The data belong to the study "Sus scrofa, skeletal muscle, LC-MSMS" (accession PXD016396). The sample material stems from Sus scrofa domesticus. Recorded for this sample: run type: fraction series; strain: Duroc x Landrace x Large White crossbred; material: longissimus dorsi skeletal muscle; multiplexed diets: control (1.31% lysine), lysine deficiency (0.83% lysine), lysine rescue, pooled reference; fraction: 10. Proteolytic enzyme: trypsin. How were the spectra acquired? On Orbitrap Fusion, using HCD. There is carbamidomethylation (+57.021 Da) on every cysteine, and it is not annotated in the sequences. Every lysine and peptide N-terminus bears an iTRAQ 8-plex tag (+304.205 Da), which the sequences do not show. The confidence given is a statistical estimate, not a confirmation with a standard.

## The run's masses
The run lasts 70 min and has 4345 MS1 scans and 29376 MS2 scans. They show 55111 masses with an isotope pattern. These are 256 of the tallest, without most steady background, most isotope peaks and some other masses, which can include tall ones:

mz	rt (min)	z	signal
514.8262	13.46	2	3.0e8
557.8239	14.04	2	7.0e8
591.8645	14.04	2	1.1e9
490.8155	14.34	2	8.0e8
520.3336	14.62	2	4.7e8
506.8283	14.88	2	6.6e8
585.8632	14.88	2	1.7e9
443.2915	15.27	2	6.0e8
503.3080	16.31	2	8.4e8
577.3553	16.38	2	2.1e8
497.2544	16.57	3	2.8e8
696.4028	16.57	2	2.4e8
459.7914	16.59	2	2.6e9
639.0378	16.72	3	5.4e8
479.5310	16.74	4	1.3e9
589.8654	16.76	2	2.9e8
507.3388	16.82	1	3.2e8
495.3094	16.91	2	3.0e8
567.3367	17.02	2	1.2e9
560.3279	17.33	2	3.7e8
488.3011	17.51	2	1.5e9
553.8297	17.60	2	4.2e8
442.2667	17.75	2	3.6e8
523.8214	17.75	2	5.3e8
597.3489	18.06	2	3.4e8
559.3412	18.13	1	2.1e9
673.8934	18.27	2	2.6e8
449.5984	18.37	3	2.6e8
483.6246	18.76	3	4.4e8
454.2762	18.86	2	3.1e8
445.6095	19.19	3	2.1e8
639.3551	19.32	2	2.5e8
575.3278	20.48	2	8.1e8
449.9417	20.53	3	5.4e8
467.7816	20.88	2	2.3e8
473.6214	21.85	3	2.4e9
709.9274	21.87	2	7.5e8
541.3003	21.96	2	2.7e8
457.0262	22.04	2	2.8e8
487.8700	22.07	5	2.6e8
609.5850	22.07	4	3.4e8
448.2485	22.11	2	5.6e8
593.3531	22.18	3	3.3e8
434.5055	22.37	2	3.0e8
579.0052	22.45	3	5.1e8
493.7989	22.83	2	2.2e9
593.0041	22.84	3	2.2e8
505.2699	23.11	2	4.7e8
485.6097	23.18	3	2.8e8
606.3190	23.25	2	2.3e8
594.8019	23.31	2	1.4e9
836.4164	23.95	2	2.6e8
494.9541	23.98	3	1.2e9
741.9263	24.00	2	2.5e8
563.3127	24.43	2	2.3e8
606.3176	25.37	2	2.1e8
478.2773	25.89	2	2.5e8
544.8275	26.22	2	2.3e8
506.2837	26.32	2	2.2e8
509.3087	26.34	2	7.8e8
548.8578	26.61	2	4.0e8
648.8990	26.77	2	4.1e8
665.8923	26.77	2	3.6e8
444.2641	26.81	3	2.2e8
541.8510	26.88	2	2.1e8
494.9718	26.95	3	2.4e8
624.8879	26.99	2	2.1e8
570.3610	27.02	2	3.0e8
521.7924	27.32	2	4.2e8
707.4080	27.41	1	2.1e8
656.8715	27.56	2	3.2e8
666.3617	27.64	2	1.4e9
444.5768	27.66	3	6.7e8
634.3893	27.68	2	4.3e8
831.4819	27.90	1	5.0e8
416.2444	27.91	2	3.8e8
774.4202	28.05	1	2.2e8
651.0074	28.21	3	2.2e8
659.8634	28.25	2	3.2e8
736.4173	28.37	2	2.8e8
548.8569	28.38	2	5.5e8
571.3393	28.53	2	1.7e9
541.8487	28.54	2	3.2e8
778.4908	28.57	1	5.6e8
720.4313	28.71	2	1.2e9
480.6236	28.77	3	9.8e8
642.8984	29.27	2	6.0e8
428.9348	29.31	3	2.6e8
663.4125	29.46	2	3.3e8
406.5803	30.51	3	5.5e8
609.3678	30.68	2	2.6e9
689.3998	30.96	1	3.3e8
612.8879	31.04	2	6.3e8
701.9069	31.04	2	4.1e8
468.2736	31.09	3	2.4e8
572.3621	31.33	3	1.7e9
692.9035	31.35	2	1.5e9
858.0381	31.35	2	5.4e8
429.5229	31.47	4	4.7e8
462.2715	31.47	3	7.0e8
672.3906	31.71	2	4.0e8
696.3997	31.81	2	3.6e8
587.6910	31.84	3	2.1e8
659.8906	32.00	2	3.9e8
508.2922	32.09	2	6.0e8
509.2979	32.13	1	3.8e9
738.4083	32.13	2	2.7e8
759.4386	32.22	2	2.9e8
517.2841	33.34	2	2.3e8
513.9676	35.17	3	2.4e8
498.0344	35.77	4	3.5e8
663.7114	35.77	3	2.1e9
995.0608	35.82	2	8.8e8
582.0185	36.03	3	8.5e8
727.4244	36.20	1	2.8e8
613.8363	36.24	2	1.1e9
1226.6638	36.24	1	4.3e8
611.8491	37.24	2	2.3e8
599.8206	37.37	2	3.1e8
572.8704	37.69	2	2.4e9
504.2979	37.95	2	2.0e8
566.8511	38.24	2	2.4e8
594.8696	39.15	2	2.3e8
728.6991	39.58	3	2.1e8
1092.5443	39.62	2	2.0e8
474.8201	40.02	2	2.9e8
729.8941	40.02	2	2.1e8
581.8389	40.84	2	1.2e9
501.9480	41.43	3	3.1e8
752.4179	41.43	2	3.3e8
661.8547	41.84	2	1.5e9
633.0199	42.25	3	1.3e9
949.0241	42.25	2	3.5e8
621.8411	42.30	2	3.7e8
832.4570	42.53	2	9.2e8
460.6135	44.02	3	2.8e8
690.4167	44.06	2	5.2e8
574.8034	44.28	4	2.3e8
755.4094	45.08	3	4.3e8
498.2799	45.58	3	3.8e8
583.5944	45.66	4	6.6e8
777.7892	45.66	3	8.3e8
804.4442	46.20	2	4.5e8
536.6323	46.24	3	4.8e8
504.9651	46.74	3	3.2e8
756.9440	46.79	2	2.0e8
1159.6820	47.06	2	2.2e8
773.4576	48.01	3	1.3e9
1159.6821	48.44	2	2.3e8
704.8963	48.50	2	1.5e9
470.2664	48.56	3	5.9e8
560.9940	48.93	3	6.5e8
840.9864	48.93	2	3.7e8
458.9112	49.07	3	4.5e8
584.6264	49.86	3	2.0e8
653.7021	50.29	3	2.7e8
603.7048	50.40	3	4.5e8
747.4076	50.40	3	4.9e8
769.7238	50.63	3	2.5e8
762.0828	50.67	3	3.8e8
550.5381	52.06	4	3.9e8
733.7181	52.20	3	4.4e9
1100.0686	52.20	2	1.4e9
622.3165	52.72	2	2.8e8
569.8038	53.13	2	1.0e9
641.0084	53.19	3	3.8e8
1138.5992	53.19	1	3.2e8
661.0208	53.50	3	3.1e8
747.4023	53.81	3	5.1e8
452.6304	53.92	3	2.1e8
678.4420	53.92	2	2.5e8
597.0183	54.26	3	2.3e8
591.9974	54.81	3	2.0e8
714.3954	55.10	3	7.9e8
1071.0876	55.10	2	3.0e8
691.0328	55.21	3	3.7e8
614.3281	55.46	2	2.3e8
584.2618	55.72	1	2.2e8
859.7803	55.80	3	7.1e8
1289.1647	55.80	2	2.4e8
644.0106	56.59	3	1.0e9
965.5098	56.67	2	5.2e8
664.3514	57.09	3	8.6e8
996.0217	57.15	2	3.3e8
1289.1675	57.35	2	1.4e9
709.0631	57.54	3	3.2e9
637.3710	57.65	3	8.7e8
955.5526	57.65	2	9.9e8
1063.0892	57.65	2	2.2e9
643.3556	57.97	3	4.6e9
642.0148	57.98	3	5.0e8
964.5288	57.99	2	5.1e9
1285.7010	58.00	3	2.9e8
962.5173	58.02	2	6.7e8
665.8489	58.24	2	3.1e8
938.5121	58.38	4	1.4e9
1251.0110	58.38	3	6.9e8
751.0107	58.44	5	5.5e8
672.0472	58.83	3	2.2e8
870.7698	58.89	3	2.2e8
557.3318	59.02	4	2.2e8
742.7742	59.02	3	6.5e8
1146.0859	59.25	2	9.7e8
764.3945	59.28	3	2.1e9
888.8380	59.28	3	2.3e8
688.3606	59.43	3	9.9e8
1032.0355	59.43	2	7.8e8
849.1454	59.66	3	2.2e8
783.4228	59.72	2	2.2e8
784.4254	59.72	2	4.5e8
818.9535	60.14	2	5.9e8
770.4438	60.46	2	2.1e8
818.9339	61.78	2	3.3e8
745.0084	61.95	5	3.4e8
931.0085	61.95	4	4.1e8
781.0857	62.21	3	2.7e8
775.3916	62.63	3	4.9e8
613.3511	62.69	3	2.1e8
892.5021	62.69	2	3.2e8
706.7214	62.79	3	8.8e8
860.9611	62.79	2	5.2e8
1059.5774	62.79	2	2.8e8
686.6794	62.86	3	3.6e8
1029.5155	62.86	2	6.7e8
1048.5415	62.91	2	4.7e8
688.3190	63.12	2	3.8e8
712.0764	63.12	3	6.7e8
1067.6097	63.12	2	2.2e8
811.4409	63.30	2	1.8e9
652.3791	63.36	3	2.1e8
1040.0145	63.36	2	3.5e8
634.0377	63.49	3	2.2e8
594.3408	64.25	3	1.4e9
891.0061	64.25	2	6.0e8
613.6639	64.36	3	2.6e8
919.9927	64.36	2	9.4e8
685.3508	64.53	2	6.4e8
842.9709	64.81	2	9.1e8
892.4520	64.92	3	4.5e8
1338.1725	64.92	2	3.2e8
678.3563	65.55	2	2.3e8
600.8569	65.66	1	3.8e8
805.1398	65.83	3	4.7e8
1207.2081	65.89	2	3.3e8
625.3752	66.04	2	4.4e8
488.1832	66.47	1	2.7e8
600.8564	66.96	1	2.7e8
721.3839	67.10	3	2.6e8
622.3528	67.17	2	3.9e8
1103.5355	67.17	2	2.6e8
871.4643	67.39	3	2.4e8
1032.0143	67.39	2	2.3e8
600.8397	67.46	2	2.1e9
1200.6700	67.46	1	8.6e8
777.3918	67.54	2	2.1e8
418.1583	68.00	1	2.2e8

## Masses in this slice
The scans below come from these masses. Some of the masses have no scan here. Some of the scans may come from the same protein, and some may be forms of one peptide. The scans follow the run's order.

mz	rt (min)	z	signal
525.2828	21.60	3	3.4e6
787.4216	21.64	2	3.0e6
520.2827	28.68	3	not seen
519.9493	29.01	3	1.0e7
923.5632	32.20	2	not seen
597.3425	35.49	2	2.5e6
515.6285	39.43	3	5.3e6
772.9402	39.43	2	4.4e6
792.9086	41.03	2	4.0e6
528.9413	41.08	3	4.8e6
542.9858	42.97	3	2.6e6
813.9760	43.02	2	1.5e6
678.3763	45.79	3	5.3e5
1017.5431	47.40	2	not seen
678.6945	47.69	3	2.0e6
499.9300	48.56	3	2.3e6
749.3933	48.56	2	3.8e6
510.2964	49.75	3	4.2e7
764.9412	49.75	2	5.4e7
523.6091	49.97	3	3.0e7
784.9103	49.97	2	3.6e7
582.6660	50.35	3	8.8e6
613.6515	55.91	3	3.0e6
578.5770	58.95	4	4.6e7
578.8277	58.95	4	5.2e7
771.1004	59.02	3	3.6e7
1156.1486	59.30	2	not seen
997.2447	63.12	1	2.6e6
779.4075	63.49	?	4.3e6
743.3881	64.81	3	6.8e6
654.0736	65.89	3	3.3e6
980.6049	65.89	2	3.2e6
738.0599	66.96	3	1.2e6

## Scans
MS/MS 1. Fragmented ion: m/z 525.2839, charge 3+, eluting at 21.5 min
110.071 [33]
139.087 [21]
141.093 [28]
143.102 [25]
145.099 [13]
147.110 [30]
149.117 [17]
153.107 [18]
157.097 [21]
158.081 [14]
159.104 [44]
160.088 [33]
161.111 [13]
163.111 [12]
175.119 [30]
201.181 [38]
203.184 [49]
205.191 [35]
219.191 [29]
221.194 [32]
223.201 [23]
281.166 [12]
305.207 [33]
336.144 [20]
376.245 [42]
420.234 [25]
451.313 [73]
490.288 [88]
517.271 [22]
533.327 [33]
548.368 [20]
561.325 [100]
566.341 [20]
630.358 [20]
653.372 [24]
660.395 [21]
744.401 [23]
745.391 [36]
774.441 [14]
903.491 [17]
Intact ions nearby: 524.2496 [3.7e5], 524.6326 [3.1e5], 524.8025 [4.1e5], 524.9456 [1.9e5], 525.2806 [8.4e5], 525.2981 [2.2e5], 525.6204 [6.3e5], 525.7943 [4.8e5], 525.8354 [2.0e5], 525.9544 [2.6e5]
Best match: ANAVNM[Oxidation]SDK
Match confidence: 99%
Source protein: Nebulin isoform 3 (A0A481BBQ7)
Annotated peaks: 376.245: b1+, 451.313: y1+, 490.288: b2+, 533.327: a3+, 561.325: b3+, 566.341: y2+, 653.372: y3+, 660.395: b4+, 774.441: b5+

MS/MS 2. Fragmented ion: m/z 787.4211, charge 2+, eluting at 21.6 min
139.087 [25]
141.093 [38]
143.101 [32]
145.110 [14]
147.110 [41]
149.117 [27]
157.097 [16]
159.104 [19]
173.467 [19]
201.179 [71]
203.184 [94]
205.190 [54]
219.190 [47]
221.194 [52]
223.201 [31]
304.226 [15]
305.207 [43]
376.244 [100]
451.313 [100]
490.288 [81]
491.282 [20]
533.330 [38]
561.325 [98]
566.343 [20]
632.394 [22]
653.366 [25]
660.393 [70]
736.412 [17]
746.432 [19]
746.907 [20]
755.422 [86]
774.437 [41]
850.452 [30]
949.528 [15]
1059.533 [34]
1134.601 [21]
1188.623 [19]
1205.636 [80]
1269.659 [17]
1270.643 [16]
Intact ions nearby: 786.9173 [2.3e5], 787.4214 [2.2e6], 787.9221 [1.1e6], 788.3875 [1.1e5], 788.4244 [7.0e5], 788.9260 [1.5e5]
Same neutral mass as scan 1, in a different charge state and at about the same time. Recurring here: that scan's b1+, b2+, b3+, b4+, b5+, y1+, y2+ and y3+.
Best match: ANAVNM[Oxidation]SDK
Match confidence: 99%
Source protein: Nebulin isoform 3 (A0A481BBQ7)
Annotated peaks: 305.207: tag ion, 376.244: b1+, 451.313: y1+, 490.288: b2+, 533.330: a3+, 561.325: b3+, 566.343: y2+, 632.394: a4+, 653.366: y3+, 660.393: b4+, 736.412: y4-CH4SO+, 755.422: prec-CH4SO++, 774.437: b5+, 850.452: y5-CH4SO+, 1059.533: b8-CH4SO+, 1134.601: y8-CH4SO+

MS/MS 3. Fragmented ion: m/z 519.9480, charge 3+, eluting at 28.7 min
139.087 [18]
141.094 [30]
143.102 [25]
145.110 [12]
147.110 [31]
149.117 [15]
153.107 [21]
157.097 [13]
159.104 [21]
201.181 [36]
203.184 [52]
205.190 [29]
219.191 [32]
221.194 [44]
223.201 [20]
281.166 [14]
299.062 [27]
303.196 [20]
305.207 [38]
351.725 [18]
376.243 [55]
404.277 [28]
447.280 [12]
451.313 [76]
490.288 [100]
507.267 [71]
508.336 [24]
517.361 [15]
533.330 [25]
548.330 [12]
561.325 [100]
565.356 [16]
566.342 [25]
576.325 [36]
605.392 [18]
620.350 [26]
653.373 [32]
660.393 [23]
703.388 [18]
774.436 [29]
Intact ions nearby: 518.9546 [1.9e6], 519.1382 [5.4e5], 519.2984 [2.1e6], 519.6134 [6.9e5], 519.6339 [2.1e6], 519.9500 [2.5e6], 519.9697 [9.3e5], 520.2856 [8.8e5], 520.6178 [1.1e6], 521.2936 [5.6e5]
Compared with scan 2, the neutral mass is about 16.01 Da lighter. The peaks in common include scan 2's b1+, b2+, b3+, b4+, b5+, y1+, y2+ and y3+.
Best match: ANAVNMSDK
Match confidence: 90%
Source protein: Nebulin isoform 3 (A0A481BBQ7)
Annotated peaks: 376.243: b1+, 451.313: y1+, 490.288: b2+, 533.330: a3+, 548.330: y2-H2O+, 561.325: b3+, 566.342: y2+, 653.373: y3+, 660.393: b4+, 774.436: b5+

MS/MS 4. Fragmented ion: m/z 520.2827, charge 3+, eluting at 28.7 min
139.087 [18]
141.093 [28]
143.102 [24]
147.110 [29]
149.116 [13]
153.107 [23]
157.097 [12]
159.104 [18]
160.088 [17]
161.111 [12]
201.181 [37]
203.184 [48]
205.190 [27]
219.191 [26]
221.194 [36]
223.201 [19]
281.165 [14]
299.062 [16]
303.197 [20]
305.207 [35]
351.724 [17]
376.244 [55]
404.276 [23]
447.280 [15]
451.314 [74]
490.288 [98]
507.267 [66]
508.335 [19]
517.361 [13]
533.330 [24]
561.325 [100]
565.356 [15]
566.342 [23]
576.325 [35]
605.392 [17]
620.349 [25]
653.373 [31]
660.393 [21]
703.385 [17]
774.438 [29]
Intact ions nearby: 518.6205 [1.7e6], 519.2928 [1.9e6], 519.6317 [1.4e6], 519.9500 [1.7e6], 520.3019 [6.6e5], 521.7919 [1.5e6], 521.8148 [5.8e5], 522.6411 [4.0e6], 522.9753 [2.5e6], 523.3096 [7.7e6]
Best match: ANAVNMSDK picked at isotope +1
Match confidence: 75%
Runners-up: ANAVN[Deamidated]MSDK (15%)
The 1 Da shift has two readings: isotope or deamidation.
Source protein: Nebulin isoform 3 (A0A481BBQ7)
Annotated peaks under the best match: 376.244: b1+, 451.314: y1+, 490.288: b2+, 533.330: a3+, 561.325: b3+, 566.342: y2+, 653.373: y3+, 660.393: b4+, 774.438: b5+

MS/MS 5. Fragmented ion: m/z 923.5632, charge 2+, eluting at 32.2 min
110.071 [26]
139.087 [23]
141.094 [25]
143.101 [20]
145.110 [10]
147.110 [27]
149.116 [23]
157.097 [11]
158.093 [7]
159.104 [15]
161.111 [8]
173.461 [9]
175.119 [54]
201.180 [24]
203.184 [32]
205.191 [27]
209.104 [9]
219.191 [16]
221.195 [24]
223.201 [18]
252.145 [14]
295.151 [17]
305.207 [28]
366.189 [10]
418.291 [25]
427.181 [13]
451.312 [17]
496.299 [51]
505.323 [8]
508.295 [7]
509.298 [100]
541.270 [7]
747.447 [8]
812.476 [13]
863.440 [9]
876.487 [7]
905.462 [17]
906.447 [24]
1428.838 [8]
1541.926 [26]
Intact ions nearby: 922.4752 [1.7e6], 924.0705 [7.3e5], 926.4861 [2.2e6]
Best match: LSLEESKK
Match confidence: 90%
Source protein: Nebulin isoform 3 (A0A481BBQ7)
Annotated peaks: 305.207: tag ion, 418.291: b1+, 451.312: y1+, 505.323: b2+, 747.447: b4+, 876.487: b5+, 1428.838: y7+

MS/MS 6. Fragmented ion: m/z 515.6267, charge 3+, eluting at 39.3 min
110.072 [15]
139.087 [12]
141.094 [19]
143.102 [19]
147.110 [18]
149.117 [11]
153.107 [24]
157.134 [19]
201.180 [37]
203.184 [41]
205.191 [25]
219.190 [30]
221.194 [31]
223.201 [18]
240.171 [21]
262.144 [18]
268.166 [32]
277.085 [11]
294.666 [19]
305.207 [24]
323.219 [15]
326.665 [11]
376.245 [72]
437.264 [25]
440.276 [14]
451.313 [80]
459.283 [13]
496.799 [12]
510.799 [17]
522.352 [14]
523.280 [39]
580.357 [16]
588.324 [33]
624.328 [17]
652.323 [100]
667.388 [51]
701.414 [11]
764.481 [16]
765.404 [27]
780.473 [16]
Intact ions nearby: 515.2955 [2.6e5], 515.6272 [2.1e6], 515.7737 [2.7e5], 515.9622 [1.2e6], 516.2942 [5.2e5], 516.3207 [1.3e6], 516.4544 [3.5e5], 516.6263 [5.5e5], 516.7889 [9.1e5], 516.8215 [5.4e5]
Best match: AM[Oxidation]EIISEK
Match confidence: 99%
Source protein: Nebulin isoform 3 (A0A481BBQ7)
Annotated peaks: 277.085: internal-M[Oxidation]E, 305.207: tag ion, 376.245: b1+, 451.313: y1+, 459.283: b2-CH4SO+, 523.280: b2+, 580.357: y2+, 588.324: b3-CH4SO+, 624.328: a3+, 652.323: b3+, 667.388: y3+, 765.404: b4+, 780.473: y4+

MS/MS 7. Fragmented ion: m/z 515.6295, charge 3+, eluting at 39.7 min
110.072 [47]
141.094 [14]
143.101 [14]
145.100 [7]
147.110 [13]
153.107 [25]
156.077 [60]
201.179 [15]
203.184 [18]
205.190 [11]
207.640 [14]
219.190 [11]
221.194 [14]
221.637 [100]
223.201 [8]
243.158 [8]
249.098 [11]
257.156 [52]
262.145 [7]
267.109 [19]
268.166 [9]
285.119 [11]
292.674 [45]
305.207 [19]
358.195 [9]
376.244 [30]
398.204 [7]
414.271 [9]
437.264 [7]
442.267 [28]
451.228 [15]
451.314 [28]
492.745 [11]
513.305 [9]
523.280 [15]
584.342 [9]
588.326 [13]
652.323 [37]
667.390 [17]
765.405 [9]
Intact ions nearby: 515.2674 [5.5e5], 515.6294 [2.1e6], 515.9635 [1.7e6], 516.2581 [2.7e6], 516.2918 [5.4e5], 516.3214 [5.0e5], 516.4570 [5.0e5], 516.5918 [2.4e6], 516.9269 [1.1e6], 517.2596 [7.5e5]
Same precursor as scan 6 and at about the same time. The peaks in common include that scan's b1+, b2+, b3+, b4+, y1+ and y3+.
Best match: AM[Oxidation]EIISEK
Match confidence: 99%
Source protein: Nebulin isoform 3 (A0A481BBQ7)
Annotated peaks: 305.207: tag ion, 376.244: b1+, 451.314: y1+, 523.280: b2+, 588.326: b3-CH4SO+, 652.323: b3+, 667.390: y3+, 765.405: b4+

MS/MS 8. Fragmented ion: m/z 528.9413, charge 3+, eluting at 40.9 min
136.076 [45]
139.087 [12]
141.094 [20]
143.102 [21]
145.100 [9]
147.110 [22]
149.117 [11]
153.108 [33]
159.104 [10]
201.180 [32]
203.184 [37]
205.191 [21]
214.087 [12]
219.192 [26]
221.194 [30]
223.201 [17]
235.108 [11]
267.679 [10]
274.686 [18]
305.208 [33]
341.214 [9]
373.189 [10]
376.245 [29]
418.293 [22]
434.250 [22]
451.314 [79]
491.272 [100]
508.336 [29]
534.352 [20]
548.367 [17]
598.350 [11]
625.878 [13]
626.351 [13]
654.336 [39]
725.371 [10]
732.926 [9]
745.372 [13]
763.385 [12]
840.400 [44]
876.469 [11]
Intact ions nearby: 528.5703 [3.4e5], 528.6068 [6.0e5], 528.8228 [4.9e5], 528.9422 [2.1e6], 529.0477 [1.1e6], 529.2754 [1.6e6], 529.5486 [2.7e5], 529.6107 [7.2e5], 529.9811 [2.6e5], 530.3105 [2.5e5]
Best match: ADYADFM[Oxidation]K
Match confidence: 99%
Source protein: Nebulin isoform 3 (A0A481BBQ7)
Annotated peaks: 136.076: imm. Y, 305.208: tag ion, 376.245: b1+, 451.314: y1+, 491.272: b2+, 534.352: y2-CH4SO+, 598.350: y2+, 654.336: b3+, 725.371: b4+, 840.400: b5+

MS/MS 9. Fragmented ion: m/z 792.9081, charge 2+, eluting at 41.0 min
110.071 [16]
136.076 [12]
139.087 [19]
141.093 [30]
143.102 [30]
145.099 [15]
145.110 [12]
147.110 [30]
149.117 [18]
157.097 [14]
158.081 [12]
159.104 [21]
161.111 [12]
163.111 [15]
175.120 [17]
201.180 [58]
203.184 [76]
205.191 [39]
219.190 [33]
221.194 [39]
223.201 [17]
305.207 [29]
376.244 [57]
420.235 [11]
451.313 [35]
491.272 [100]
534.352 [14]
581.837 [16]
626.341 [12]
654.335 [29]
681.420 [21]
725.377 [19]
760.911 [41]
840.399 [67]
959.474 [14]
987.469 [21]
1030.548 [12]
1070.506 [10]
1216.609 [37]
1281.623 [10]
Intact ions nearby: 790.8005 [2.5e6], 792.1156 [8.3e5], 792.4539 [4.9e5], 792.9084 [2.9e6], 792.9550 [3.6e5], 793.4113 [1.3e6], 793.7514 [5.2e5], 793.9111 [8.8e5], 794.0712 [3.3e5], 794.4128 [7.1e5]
The same neutral mass as scan 8, in a different charge state and at about the same time. Recurring here: scan 8's b1+, b2+, b3+, b4+, b5+ and y1+.
Best match: ADYADFM[Oxidation]K
Match confidence: 99%
Source protein: Nebulin isoform 3 (A0A481BBQ7)
Annotated peaks: 136.076: imm. Y, 376.244: b1+, 451.313: y1+, 491.272: b2+, 534.352: y2-CH4SO+, 626.341: a3+, 654.335: b3+, 681.420: y3-CH4SO+, 725.377: b4+, 760.911: prec-CH4SO++, 840.399: b5+, 959.474: a6+, 987.469: b6+, 1030.548: y6-CH4SO+, 1070.506: b7-CH4SO+

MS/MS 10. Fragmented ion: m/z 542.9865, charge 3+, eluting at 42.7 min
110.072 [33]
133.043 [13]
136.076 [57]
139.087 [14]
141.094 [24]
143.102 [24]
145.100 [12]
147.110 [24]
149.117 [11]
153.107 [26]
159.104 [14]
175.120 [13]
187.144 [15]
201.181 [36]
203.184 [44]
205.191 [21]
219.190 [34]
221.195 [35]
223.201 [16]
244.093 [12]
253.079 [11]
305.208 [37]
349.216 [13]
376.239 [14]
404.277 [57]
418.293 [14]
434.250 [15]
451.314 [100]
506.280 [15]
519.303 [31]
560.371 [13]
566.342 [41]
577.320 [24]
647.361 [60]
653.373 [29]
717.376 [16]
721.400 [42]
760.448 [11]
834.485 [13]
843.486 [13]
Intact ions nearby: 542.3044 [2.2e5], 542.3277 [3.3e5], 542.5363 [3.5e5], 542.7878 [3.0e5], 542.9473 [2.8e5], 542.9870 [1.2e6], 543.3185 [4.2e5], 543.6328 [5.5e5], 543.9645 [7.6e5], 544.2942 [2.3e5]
Best match: VN[Deamidated]QITLSDK
Match confidence: 99%
Source protein: Nebulin isoform 3 (A0A481BBQ7)
Annotated peaks: 305.208: tag ion, 404.277: b1+, 434.250: y5++, 451.314: y1+, 519.303: b2+, 566.342: y2+, 647.361: b3+, 653.373: y3+, 760.448: b4+, 843.486: b5-H2O+

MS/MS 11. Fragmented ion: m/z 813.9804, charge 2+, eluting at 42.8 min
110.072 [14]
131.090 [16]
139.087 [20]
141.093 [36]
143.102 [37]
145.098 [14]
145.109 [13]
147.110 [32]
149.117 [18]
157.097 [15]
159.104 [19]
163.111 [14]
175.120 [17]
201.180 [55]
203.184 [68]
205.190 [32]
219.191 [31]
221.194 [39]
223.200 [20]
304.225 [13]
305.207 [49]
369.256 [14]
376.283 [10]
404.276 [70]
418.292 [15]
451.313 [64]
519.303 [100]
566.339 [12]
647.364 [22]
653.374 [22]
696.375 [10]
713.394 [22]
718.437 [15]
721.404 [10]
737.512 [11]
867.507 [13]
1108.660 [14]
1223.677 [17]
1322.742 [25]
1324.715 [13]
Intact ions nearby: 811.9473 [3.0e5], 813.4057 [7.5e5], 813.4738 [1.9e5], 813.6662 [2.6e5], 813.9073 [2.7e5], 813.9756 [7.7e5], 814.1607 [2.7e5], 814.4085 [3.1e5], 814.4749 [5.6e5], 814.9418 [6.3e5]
Same neutral mass as scan 10, at another charge and at about the same time. Shared peaks include that scan's b1+, b2+, b3+, y1+, y2+ and y3+.
Best match: VN[Deamidated]QITLSDK
Match confidence: 99%
Source protein: Nebulin isoform 3 (A0A481BBQ7)
Annotated peaks: 376.283: a1+, 404.276: b1+, 451.313: y1+, 519.303: b2+, 566.339: y2+, 647.364: b3+, 653.374: y3+, 867.507: y5+, 1108.660: y7+, 1223.677: y8+

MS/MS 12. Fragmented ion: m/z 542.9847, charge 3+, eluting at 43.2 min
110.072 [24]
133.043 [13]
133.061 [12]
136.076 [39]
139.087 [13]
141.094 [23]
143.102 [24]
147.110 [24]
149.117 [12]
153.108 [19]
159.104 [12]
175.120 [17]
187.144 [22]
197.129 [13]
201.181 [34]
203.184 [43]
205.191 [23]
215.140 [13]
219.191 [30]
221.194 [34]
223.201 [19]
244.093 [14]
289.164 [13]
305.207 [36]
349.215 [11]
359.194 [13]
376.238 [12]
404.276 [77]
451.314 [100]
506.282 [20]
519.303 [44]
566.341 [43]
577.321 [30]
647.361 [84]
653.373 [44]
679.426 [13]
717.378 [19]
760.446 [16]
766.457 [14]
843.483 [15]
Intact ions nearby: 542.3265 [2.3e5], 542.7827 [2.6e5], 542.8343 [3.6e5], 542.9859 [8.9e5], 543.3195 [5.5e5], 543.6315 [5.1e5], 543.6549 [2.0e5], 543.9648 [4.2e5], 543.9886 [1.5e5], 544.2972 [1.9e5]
The same precursor as scan 10 and at about the same time. Recurring here: scan 10's b1+, b2+, b3+, b4+, y1+, y2+ and y3+.
Best match: VN[Deamidated]QITLSDK
Match confidence: 99%
Source protein: Nebulin isoform 3 (A0A481BBQ7)
Annotated peaks: 187.144: internal-IT-CO, 197.129: internal-IT-H2O, 215.140: internal-IT, 244.093: internal-N[Deamidated]Q, 305.207: tag ion, 404.276: b1+, 451.314: y1+, 519.303: b2+, 566.341: y2+, 647.361: b3+, 653.373: y3+, 760.446: b4+, 766.457: y4+, 843.483: b5-H2O+

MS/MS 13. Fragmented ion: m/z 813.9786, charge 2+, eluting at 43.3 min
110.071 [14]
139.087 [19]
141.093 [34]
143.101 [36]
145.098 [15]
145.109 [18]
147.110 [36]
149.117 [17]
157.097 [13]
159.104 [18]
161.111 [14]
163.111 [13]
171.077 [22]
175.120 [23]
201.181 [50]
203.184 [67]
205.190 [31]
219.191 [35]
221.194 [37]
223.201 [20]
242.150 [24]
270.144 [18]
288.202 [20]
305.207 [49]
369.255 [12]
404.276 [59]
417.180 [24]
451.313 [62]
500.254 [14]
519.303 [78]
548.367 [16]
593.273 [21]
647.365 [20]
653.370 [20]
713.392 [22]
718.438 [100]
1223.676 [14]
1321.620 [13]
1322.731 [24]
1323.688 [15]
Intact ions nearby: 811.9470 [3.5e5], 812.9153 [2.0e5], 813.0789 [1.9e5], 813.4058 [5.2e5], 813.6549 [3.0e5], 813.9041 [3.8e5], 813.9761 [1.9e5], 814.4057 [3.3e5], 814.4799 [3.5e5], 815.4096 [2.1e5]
Same precursor as scan 11. Recurring here: scan 11's b1+, b2+, b3+, y1+, y3+ and y8+.
Best match: VN[Deamidated]QITLSDK
Match confidence: 99%
Source protein: Nebulin isoform 3 (A0A481BBQ7)
Annotated peaks: 305.207: tag ion, 404.276: b1+, 451.313: y1+, 519.303: b2+, 647.365: b3+, 653.370: y3+, 1223.676: y8+

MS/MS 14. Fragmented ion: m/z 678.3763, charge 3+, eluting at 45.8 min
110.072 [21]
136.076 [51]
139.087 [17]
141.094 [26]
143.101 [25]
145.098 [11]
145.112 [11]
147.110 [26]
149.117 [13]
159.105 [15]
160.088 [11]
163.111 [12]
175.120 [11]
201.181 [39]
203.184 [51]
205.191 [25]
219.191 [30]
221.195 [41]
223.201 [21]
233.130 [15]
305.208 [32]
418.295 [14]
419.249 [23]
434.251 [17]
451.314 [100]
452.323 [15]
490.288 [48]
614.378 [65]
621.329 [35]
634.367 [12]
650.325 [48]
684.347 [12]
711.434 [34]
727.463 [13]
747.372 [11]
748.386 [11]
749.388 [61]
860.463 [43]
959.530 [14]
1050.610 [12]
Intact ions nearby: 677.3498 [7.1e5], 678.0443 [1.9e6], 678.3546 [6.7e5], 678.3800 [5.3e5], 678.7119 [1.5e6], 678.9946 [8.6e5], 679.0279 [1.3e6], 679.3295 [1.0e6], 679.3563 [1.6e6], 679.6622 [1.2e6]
Best match: NAMQIQSDNLYK
Match confidence: 90%
Source protein: Nebulin isoform 3 (A0A481BBQ7)
Annotated peaks: 136.076: imm. Y, 305.208: tag ion, 419.249: b1+, 451.314: y1+, 490.288: b2+, 614.378: y2+, 621.329: b3+, 727.463: y3+, 749.388: b4+

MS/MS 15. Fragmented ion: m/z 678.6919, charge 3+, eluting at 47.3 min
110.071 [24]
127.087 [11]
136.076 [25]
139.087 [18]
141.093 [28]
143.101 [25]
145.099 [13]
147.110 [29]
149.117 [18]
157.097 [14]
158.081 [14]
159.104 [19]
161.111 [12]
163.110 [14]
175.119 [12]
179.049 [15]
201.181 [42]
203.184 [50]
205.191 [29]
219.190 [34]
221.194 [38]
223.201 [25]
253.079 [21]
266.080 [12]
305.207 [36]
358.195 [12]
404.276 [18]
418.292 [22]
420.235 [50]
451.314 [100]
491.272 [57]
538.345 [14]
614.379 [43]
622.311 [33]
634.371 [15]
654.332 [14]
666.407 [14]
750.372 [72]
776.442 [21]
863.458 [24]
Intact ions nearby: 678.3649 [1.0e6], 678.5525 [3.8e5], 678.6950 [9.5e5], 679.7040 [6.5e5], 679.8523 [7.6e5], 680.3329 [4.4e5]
Best match: N[Deamidated]AMQIQSDNLYK
Match confidence: 99%
Source protein: Nebulin isoform 3 (A0A481BBQ7)
Annotated peaks: 136.076: imm. Y, 305.207: tag ion, 420.235: b1+, 451.314: y1+, 491.272: b2+, 614.379: y2+, 622.311: b3+, 750.372: b4+, 863.458: b5+

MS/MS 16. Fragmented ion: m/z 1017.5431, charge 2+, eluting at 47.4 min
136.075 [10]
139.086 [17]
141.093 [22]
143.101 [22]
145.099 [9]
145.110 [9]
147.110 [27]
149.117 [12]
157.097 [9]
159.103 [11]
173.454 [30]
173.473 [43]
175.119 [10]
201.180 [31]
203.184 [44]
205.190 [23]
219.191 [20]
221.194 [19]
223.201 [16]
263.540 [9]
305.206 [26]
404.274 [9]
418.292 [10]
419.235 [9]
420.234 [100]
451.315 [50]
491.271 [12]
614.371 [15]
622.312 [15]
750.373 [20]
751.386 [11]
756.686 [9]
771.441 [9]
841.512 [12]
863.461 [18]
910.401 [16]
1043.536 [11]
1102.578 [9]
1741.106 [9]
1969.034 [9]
Same neutral mass as scan 15, at another charge and at about the same time. Shared peaks include scan 15's b1+, b2+, b3+, b4+, b5+, y1+ and y2+.
Best match: N[Deamidated]AMQIQSDNLYK
Match confidence: 99%
Source protein: Nebulin isoform 3 (A0A481BBQ7)
Annotated peaks: 136.075: imm. Y, 420.234: b1+, 451.315: y1+, 491.271: b2+, 614.371: y2+, 622.312: b3+, 750.373: b4+, 841.512: y4+, 863.461: b5+

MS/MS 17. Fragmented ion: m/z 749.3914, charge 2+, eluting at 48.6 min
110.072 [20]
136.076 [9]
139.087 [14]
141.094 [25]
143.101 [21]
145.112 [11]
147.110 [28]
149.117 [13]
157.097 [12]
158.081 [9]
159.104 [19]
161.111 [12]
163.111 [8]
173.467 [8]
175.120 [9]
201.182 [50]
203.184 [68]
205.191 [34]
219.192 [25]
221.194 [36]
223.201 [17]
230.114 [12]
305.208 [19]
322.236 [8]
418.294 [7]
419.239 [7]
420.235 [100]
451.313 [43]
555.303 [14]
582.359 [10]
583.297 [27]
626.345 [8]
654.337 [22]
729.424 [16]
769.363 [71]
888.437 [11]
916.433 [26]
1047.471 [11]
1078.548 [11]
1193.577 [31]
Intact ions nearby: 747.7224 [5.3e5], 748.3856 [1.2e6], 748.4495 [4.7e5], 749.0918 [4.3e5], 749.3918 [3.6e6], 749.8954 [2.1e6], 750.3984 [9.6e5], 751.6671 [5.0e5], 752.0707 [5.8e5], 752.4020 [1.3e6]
Best match: DYADFMK
Match confidence: 99%
Source protein: Nebulin isoform 3 (A0A481BBQ7)
Annotated peaks: 136.076: imm. Y, 420.235: b1+, 451.313: y1+, 555.303: a2+, 582.359: y2+, 583.297: b2+, 626.345: a3+, 654.337: b3+, 729.424: y3+, 769.363: b4+, 888.437: a5+, 916.433: b5+, 1047.471: b6+, 1078.548: y6+

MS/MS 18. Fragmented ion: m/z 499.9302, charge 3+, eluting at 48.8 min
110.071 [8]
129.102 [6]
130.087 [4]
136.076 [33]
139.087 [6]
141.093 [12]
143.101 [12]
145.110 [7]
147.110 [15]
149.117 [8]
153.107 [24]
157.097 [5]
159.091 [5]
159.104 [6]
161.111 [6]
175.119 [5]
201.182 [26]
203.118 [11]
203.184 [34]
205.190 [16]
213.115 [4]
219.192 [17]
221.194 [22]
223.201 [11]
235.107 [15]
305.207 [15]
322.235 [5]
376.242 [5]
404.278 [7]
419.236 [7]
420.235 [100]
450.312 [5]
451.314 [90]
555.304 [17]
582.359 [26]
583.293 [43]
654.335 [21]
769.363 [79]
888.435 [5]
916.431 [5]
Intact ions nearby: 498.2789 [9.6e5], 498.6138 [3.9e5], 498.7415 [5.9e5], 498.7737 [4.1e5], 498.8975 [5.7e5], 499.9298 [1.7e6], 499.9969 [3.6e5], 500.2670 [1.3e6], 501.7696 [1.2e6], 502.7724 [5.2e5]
The same neutral mass as scan 17, in a different charge state and at about the same time. Shared peaks include that scan's b1+, b2+, b3+, b4+, b5+, y1+ and y2+.
Best match: DYADFMK
Match confidence: 99%
Source protein: Nebulin isoform 3 (A0A481BBQ7)
Annotated peaks: 136.076: imm. Y, 235.107: internal-YA, 420.235: b1+, 451.314: y1+, 555.304: a2+, 582.359: y2+, 583.293: b2+, 654.335: b3+, 769.363: b4+, 888.435: a5+, 916.431: b5+

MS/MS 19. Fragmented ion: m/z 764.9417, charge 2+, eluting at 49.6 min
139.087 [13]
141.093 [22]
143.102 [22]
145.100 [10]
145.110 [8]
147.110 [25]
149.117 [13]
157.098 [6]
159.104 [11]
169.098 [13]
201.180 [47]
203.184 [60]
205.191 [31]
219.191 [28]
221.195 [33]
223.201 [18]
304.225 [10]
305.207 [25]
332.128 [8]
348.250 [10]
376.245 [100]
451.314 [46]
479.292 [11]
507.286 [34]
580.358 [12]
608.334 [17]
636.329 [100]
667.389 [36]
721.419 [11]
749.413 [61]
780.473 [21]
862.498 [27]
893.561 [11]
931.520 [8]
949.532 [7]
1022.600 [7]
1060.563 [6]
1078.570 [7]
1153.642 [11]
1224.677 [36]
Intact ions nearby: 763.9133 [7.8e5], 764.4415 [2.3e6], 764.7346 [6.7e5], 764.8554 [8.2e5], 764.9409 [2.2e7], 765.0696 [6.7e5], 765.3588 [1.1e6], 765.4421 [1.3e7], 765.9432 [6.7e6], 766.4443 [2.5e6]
Relative to scan 6, the neutral mass is about 15.99 Da lighter. The peaks in common include scan 6's b1+, y1+, y2+, y3+ and y4+. Moved by the same mass: scan 6's b2+ to 507.286, b3+ to 636.329, b4+ to 749.413.
Best match: AMEIISEK
Match confidence: 99%
Source protein: Nebulin isoform 3 (A0A481BBQ7)
Annotated peaks: 348.250: a1+, 376.245: b1+, 451.314: y1+, 479.292: a2+, 507.286: b2+, 580.358: y2+, 608.334: a3+, 636.329: b3+, 667.389: y3+, 721.419: a4+, 749.413: b4+, 780.473: y4+, 862.498: b5+, 893.561: y5+, 931.520: b6-H2O+, 949.532: b6+, 1022.600: y6+, 1060.563: b7-H2O+, 1078.570: b7+, 1153.642: y7+

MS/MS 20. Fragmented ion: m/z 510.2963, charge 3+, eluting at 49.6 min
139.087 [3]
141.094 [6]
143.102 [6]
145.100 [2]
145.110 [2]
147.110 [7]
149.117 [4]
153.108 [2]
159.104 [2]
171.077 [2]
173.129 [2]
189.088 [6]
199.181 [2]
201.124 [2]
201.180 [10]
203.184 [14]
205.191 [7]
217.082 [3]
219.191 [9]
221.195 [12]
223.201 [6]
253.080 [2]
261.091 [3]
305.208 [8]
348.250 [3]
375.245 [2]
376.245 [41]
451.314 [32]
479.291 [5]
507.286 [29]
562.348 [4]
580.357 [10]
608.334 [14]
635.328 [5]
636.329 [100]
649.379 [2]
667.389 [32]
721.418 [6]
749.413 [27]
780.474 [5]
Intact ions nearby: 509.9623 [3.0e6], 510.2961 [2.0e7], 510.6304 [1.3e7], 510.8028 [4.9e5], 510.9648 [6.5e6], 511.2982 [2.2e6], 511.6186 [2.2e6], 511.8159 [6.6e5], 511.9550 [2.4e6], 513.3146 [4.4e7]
Same neutral mass as scan 19, in a different charge state and at about the same time. Recurring here: scan 19's b1+, b2+, b3+, b4+, y1+, y2+, y3+ and y4+.
Best match: AMEIISEK
Match confidence: 99%
Source protein: Nebulin isoform 3 (A0A481BBQ7)
Annotated peaks: 173.129: internal-IS-CO, 189.088: internal-SE-CO, 201.124: internal-IS, 217.082: internal-SE, 261.091: internal-ME, 348.250: a1+, 376.245: b1+, 451.314: y1+, 479.291: a2+, 507.286: b2+, 562.348: y2-H2O+, 580.357: y2+, 608.334: a3+, 636.329: b3+, 649.379: y3-H2O+, 667.389: y3+, 721.418: a4+, 749.413: b4+, 780.474: y4+

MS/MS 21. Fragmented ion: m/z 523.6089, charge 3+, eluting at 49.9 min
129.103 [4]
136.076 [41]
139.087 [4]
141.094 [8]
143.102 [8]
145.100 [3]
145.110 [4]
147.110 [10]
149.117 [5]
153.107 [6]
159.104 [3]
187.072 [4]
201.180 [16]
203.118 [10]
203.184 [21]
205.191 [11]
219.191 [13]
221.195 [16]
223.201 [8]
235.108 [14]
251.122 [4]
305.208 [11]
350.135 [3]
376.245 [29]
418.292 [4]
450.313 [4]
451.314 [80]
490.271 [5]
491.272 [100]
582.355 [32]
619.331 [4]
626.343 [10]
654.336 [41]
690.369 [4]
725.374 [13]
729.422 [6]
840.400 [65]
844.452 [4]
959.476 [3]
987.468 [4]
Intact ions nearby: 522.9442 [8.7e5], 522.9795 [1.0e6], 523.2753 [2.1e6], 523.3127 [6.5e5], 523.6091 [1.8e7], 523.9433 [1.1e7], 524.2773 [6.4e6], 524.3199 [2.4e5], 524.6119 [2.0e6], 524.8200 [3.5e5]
Compared with scan 9, this peptide measures about 16.00 Da lighter. Shared peaks include that scan's b1+, b2+, b3+, b4+, b5+, b6+ and y1+.
Best match: ADYADFMK
Match confidence: 99%
Source protein: Nebulin isoform 3 (A0A481BBQ7)
Annotated peaks: 136.076: imm. Y, 187.072: internal-AD, 235.108: internal-YA, 350.135: internal-DYA, 376.245: b1+, 451.314: y1+, 491.272: b2+, 582.355: y2+, 626.343: a3+, 654.336: b3+, 725.374: b4+, 729.422: y3+, 840.400: b5+, 844.452: y4+, 959.476: a6+, 987.468: b6+

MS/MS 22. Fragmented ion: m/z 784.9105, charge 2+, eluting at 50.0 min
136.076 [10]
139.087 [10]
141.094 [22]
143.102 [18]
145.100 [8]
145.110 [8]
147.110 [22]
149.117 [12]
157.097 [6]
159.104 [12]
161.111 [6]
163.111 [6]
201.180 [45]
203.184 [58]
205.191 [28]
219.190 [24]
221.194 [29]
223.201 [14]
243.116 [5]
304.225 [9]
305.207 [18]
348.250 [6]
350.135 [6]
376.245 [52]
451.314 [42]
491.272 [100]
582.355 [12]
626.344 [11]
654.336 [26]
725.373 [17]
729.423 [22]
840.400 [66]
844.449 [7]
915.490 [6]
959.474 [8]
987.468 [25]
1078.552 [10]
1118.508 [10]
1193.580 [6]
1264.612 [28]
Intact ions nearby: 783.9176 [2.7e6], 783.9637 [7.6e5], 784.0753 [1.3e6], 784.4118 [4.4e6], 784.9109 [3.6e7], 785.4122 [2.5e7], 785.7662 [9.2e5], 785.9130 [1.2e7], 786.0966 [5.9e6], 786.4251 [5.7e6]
Same neutral mass as scan 21, in a different charge state and at about the same time. Recurring here: that scan's b3+, b4+, b5+, b6+, y1+, y2+, y3+ and y4+.
Best match: ADYADFMK
Match confidence: 99%
Source protein: Nebulin isoform 3 (A0A481BBQ7)
Annotated peaks: 136.076: imm. Y, 348.250: a1+, 350.135: internal-DYA, 376.245: b1+, 451.314: y1+, 491.272: b2+, 582.355: y2+, 626.344: a3+, 654.336: b3+, 725.373: b4+, 729.423: y3+, 840.400: b5+, 844.449: y4+, 915.490: y5+, 959.474: a6+, 987.468: b6+, 1078.552: y6+, 1118.508: b7+, 1193.580: y7+

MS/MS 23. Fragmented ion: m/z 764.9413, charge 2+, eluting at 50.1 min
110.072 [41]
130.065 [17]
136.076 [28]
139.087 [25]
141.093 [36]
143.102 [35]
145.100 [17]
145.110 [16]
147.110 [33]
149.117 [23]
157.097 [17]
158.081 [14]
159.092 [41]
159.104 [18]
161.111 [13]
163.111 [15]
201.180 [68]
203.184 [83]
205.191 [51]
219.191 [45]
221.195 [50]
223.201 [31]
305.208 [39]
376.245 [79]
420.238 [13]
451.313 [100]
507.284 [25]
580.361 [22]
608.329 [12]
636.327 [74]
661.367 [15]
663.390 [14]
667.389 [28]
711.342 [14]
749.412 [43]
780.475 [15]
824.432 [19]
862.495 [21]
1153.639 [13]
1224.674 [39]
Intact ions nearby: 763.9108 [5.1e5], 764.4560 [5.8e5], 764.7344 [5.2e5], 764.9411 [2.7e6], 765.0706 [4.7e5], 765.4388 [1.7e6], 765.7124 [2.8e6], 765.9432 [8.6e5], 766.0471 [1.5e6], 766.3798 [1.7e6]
The same precursor as scan 19. Shared peaks include scan 19's b3+, b4+, b5+, y1+, y2+, y3+, y4+ and y7+.
Best match: AMEIISEK
Match confidence: 99%
Source protein: Nebulin isoform 3 (A0A481BBQ7)
Annotated peaks: 376.245: b1+, 451.313: y1+, 507.284: b2+, 580.361: y2+, 608.329: a3+, 636.327: b3+, 667.389: y3+, 749.412: b4+, 780.475: y4+, 862.495: b5+, 1153.639: y7+

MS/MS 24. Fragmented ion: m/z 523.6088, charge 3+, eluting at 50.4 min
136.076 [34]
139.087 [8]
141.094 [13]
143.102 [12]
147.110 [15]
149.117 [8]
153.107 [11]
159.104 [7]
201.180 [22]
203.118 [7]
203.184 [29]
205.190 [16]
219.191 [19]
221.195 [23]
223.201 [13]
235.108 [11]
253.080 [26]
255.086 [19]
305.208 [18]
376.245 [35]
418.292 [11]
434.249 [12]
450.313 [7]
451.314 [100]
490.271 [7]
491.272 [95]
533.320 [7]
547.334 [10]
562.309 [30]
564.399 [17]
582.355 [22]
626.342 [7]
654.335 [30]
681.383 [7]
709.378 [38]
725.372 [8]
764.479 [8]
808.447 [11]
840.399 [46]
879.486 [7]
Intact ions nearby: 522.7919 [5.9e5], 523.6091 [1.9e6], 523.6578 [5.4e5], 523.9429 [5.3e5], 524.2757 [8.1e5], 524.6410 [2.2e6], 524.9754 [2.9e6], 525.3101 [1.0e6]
The same precursor as scan 21 and at about the same time. The peaks in common include that scan's b1+, b2+, b3+, b4+, b5+, y1+ and y2+.
Best match: ADYADFMK
Match confidence: 99%
Source protein: Nebulin isoform 3 (A0A481BBQ7)
Annotated peaks: 136.076: imm. Y, 235.108: internal-YA, 376.245: b1+, 451.314: y1+, 491.272: b2+, 582.355: y2+, 626.342: a3+, 654.335: b3+, 725.372: b4+, 840.399: b5+

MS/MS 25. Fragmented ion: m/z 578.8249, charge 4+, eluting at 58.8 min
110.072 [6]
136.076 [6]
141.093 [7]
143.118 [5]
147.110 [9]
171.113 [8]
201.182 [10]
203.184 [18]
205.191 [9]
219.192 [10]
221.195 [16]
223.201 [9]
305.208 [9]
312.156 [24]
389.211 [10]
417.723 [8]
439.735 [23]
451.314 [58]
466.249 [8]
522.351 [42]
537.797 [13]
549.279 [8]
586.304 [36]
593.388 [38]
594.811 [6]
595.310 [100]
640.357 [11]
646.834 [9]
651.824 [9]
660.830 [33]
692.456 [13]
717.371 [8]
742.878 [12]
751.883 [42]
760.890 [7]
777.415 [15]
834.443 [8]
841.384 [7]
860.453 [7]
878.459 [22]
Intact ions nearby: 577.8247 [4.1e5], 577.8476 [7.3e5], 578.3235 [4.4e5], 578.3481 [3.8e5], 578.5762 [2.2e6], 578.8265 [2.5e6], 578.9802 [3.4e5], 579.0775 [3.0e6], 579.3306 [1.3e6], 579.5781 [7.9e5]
Best match: TSFHTPVDMLSVVAAK picked at isotope +1
Match confidence: 99%
Source protein: Nebulin isoform 3 (A0A481BBQ7)
Annotated peaks: 110.072: imm. H, 143.118: internal-VA-CO, 171.113: internal-VA, 312.156: internal-PVD, 389.211: b4++, 439.735: b5++, 451.314: y1+, 522.351: y2+, 537.797: b7++, 586.304: b8-H2O++, 593.388: y3+, 595.310: b8++, 640.357: b3+, 651.824: b9-H2O++, 660.830: b9++, 692.456: y4+, 717.371: b10++, 751.883: b11-H2O++, 760.890: b11++, 777.415: b4+, 860.453: b5-H2O+, 878.459: b5+

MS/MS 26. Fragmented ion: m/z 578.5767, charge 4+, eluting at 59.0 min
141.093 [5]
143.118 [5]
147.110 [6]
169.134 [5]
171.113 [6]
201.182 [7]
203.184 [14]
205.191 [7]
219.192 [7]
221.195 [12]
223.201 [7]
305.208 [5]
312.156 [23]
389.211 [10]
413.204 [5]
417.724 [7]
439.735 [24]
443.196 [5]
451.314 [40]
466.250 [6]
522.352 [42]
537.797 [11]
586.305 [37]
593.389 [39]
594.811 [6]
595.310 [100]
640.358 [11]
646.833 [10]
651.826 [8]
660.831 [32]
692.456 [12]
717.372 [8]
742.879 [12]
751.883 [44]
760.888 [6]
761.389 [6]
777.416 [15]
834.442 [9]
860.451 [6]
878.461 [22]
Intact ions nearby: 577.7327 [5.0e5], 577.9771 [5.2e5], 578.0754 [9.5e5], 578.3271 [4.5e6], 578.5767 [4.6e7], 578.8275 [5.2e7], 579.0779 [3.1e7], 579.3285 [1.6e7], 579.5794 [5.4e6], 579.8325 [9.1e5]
Best match: TSFHTPVDMLSVVAAK
Match confidence: 99%
Source protein: Nebulin isoform 3 (A0A481BBQ7)
Annotated peaks: 143.118: internal-VA-CO, 171.113: internal-VA, 312.156: internal-PVD, 389.211: b4++, 413.204: internal-TPVD, 439.735: b5++, 443.196: internal-PVDM, 451.314: y1+, 522.352: y2+, 537.797: b7++, 586.305: b8-H2O++, 593.389: y3+, 595.310: b8++, 640.358: b3+, 651.826: b9-H2O++, 660.831: b9++, 692.456: y4+, 717.372: b10++, 751.883: b11-H2O++, 760.888: b11++, 761.389: b11++ isotope, 777.416: b4+, 860.451: b5-H2O+, 878.461: b5+

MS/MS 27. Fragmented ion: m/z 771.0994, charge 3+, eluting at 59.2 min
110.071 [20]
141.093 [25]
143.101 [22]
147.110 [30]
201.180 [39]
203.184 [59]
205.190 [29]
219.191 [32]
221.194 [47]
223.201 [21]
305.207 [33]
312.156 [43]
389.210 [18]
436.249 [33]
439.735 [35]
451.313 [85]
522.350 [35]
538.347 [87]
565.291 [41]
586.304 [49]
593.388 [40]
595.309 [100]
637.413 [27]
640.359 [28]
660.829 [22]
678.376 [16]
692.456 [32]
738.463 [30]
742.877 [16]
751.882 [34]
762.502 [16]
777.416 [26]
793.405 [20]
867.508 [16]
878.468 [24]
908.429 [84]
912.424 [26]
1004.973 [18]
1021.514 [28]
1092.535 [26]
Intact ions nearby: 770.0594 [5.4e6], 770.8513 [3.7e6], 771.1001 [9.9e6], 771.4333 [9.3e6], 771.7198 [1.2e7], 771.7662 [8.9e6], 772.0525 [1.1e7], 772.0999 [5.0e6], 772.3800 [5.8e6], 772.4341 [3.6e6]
Same neutral mass as scan 26, at another charge and at about the same time. The peaks in common include that scan's b5+, b5++, b8++, b9++, y1+, y2+, y3+ and y4+.
Best match: TSFHTPVDMLSVVAAK
Match confidence: 99%
Source protein: Nebulin isoform 3 (A0A481BBQ7)
Annotated peaks: 110.071: imm. H, 312.156: internal-PVD, 389.210: b4++, 439.735: b5++, 451.313: y1+, 522.350: y2+, 586.304: b8-H2O++, 593.388: y3+, 595.309: b8++, 640.359: b3+, 660.829: b9++, 692.456: y4+, 751.882: b11-H2O++, 777.416: b4+, 878.468: b5+
Probably co-isolated: MEIDDLASNM[Oxidation]ETVSK, charge 3, m/z 769.73; its peaks: 538.347: y2+, 565.291: b2+, 637.413: y3+, 678.376: b3+, 738.463: y4+, 793.405: b4+, 867.508: y5+, 908.429: b5+, 1021.514: b6+

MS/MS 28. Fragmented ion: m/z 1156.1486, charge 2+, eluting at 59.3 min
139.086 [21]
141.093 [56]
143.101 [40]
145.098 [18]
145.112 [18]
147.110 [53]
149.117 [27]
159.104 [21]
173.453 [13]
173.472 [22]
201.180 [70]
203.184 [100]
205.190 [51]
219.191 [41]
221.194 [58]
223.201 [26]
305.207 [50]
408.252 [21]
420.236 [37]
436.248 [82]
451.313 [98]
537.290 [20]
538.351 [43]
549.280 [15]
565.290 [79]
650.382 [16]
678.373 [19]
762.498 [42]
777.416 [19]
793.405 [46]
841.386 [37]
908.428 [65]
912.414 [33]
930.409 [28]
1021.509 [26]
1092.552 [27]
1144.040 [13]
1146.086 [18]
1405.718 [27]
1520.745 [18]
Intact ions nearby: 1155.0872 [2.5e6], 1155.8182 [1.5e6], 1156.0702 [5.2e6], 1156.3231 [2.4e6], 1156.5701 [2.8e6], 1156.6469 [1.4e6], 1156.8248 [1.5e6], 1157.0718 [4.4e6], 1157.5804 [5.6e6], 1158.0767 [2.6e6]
Best match: TSFHTPVDMLSVVAAK
Match confidence: 60%
Runners-up: NATSDDIKKSYR picked at isotope +1 (15%); something else (25%)
Another sequence also explains some of the peaks.
Source protein: Nebulin isoform 3 (A0A481BBQ7), if the peptide is right
Annotated peaks under the best match: 451.313: y1+, 777.416: b4+, 1520.745: b11+

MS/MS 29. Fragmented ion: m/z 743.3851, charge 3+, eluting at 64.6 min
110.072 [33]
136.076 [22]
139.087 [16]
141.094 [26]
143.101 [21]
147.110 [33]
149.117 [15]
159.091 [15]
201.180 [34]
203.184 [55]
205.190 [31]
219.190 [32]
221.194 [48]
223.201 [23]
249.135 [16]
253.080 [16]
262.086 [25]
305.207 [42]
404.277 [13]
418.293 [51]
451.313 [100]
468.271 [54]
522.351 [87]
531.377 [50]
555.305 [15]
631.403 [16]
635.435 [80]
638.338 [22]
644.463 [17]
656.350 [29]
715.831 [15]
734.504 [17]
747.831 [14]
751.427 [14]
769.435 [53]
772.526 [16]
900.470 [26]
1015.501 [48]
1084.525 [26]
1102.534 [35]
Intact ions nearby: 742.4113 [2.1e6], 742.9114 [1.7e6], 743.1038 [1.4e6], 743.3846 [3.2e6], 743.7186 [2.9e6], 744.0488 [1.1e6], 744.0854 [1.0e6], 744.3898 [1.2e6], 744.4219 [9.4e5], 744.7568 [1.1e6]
Best match: YSTLMDSMNM[Oxidation]VLAK
Match confidence: 80%
Runners-up: YSTLMDSM[Oxidation]NMVLAK (20%)
These differ only in where the modification sits.
Source protein: Nebulin isoform 3 (A0A481BBQ7)
Annotated peaks under the best match: 136.076: imm. Y, 451.313: y1+, 468.271: b1+, 522.351: y2+, 555.305: b2+, 635.435: y3+, 638.338: b3-H2O+, 656.350: b3+, 734.504: y4+, 751.427: b4-H2O+, 769.435: b4+, 900.470: b5+, 1015.501: b6+, 1084.525: b7-H2O+, 1102.534: b7+

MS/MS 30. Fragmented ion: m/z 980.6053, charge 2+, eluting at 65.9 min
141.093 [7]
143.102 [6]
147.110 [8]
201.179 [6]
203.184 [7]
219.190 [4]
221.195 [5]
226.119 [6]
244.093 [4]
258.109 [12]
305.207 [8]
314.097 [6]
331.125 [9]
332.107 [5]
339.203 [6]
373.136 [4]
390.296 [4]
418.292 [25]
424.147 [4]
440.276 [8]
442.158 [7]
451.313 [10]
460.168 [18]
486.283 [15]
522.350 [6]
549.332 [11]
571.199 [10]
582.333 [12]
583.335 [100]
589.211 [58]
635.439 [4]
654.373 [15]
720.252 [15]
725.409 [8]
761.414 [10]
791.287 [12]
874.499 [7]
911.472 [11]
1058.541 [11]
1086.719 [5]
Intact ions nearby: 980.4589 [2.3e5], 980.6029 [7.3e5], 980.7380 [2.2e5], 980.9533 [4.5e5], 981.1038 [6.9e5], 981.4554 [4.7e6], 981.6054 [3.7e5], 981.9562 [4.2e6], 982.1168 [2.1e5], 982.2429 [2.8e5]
Best match: IMPDIPQIILAK
Match confidence: 99%
Source protein: Nebulin isoform 3 (A0A481BBQ7)
Annotated peaks: 390.296: a1+, 418.292: b1+, 451.313: y1+, 522.350: y2+, 549.332: b2+, 635.439: y3+, 761.414: b4+, 874.499: b5+, 1086.719: y7+

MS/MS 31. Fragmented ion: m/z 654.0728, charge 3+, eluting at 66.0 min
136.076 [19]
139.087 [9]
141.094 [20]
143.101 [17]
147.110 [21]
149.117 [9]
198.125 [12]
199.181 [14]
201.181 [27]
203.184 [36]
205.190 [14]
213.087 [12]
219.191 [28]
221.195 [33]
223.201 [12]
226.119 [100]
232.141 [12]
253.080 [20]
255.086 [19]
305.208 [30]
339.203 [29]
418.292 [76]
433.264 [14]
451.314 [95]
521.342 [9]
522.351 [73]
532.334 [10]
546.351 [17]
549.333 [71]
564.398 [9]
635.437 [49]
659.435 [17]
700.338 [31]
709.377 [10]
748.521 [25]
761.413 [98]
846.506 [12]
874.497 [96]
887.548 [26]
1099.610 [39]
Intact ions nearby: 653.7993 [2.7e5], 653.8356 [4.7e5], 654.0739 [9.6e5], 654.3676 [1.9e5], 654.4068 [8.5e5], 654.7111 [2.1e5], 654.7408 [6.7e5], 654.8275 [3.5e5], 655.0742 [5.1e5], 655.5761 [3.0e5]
Same neutral mass as scan 30, in a different charge state and at about the same time. The peaks in common include scan 30's b1+, b2+, b4+, b5+, y1+, y2+ and y3+.
Best match: IMPDIPQIILAK
Match confidence: 99%
Source protein: Nebulin isoform 3 (A0A481BBQ7)
Annotated peaks: 198.125: internal-PQ-CO, 213.087: internal-PD, 226.119: internal-PQ, 339.203: internal-IPQ, 418.292: b1+, 451.314: y1+, 521.342: a2+, 522.351: y2+, 549.333: b2+, 635.437: y3+, 748.521: y4+, 761.413: b4+, 846.506: a5+, 874.497: b5+, 1099.610: b7+

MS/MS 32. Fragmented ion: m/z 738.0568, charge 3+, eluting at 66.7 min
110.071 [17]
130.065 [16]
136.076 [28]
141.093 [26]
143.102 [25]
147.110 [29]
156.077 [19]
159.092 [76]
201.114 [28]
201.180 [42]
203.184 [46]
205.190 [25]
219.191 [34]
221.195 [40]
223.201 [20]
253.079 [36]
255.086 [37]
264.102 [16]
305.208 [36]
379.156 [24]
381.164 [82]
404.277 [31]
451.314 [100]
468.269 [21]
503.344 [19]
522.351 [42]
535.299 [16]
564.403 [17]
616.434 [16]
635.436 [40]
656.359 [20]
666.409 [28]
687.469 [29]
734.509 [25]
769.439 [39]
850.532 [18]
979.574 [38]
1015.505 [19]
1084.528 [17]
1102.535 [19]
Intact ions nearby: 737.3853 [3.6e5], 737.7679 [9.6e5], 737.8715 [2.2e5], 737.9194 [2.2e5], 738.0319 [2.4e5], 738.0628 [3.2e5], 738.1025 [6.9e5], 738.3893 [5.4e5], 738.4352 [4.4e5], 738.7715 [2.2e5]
Best match: YSTLMDSMNMVLAK
Match confidence: 99%
Source protein: Nebulin isoform 3 (A0A481BBQ7)
Annotated peaks: 136.076: imm. Y, 451.314: y1+, 468.269: b1+, 522.351: y2+, 635.436: y3+, 656.359: b3+, 734.509: y4+, 769.439: b4+, 979.574: y6+, 1015.505: b6+, 1084.528: b7-H2O+, 1102.535: b7+

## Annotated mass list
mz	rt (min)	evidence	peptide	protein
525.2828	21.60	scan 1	ANAVNM[Oxidation]SDK	Nebulin isoform 3 (A0A481BBQ7)
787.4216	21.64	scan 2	ANAVNM[Oxidation]SDK	Nebulin isoform 3 (A0A481BBQ7)
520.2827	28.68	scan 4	ANAVNMSDK picked at isotope +1 (uncertain)	Nebulin isoform 3 (A0A481BBQ7)
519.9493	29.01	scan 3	ANAVNMSDK	Nebulin isoform 3 (A0A481BBQ7)
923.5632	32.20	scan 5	LSLEESKK	Nebulin isoform 3 (A0A481BBQ7)
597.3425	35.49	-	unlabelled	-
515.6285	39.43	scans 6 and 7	AM[Oxidation]EIISEK	Nebulin isoform 3 (A0A481BBQ7)
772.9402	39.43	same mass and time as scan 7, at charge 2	AM[Oxidation]EIISEK	Nebulin isoform 3 (A0A481BBQ7)
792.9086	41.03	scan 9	ADYADFM[Oxidation]K	Nebulin isoform 3 (A0A481BBQ7)
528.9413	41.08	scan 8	ADYADFM[Oxidation]K	Nebulin isoform 3 (A0A481BBQ7)
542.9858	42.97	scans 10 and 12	VN[Deamidated]QITLSDK	Nebulin isoform 3 (A0A481BBQ7)
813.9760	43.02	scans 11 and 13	VN[Deamidated]QITLSDK	Nebulin isoform 3 (A0A481BBQ7)
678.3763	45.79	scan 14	NAMQIQSDNLYK	Nebulin isoform 3 (A0A481BBQ7)
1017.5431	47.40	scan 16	N[Deamidated]AMQIQSDNLYK	Nebulin isoform 3 (A0A481BBQ7)
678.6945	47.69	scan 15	N[Deamidated]AMQIQSDNLYK	Nebulin isoform 3 (A0A481BBQ7)
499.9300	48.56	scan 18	DYADFMK	Nebulin isoform 3 (A0A481BBQ7)
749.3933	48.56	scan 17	DYADFMK	Nebulin isoform 3 (A0A481BBQ7)
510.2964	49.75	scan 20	AMEIISEK	Nebulin isoform 3 (A0A481BBQ7)
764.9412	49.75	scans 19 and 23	AMEIISEK	Nebulin isoform 3 (A0A481BBQ7)
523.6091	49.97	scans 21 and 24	ADYADFMK	Nebulin isoform 3 (A0A481BBQ7)
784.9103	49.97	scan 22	ADYADFMK	Nebulin isoform 3 (A0A481BBQ7)
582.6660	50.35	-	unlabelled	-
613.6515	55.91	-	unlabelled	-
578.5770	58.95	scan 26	TSFHTPVDMLSVVAAK	Nebulin isoform 3 (A0A481BBQ7)
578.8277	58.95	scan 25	TSFHTPVDMLSVVAAK picked at isotope +1	Nebulin isoform 3 (A0A481BBQ7)
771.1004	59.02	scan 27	TSFHTPVDMLSVVAAK	Nebulin isoform 3 (A0A481BBQ7)
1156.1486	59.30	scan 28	TSFHTPVDMLSVVAAK (uncertain)	Nebulin isoform 3 (A0A481BBQ7), if the peptide is right
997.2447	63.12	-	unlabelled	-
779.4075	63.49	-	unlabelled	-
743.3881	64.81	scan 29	YSTLMDSMNM[Oxidation]VLAK (site uncertain)	Nebulin isoform 3 (A0A481BBQ7)
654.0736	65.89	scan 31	IMPDIPQIILAK	Nebulin isoform 3 (A0A481BBQ7)
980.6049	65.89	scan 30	IMPDIPQIILAK	Nebulin isoform 3 (A0A481BBQ7)
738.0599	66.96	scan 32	YSTLMDSMNMVLAK	Nebulin isoform 3 (A0A481BBQ7)

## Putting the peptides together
- Scans 1, 2, 3, 4, 5, 6, 7, 8, 9, 10, 11, 12, 13, 14, 15, 16, 17, 18, 19, 20, 21, 22, 23, 24, 25, 26, 27, 29, 30, 31 and 32: 10 peptides of Nebulin isoform 3 (A0A481BBQ7). These scans cover residues 1641-1652, 1745-1753, 1838-1853, 1897-1904, 1922-1929, 1940-1953, 1977-1997 and 2001-2008 of its 6704 residues. Scan 28 may belong here too.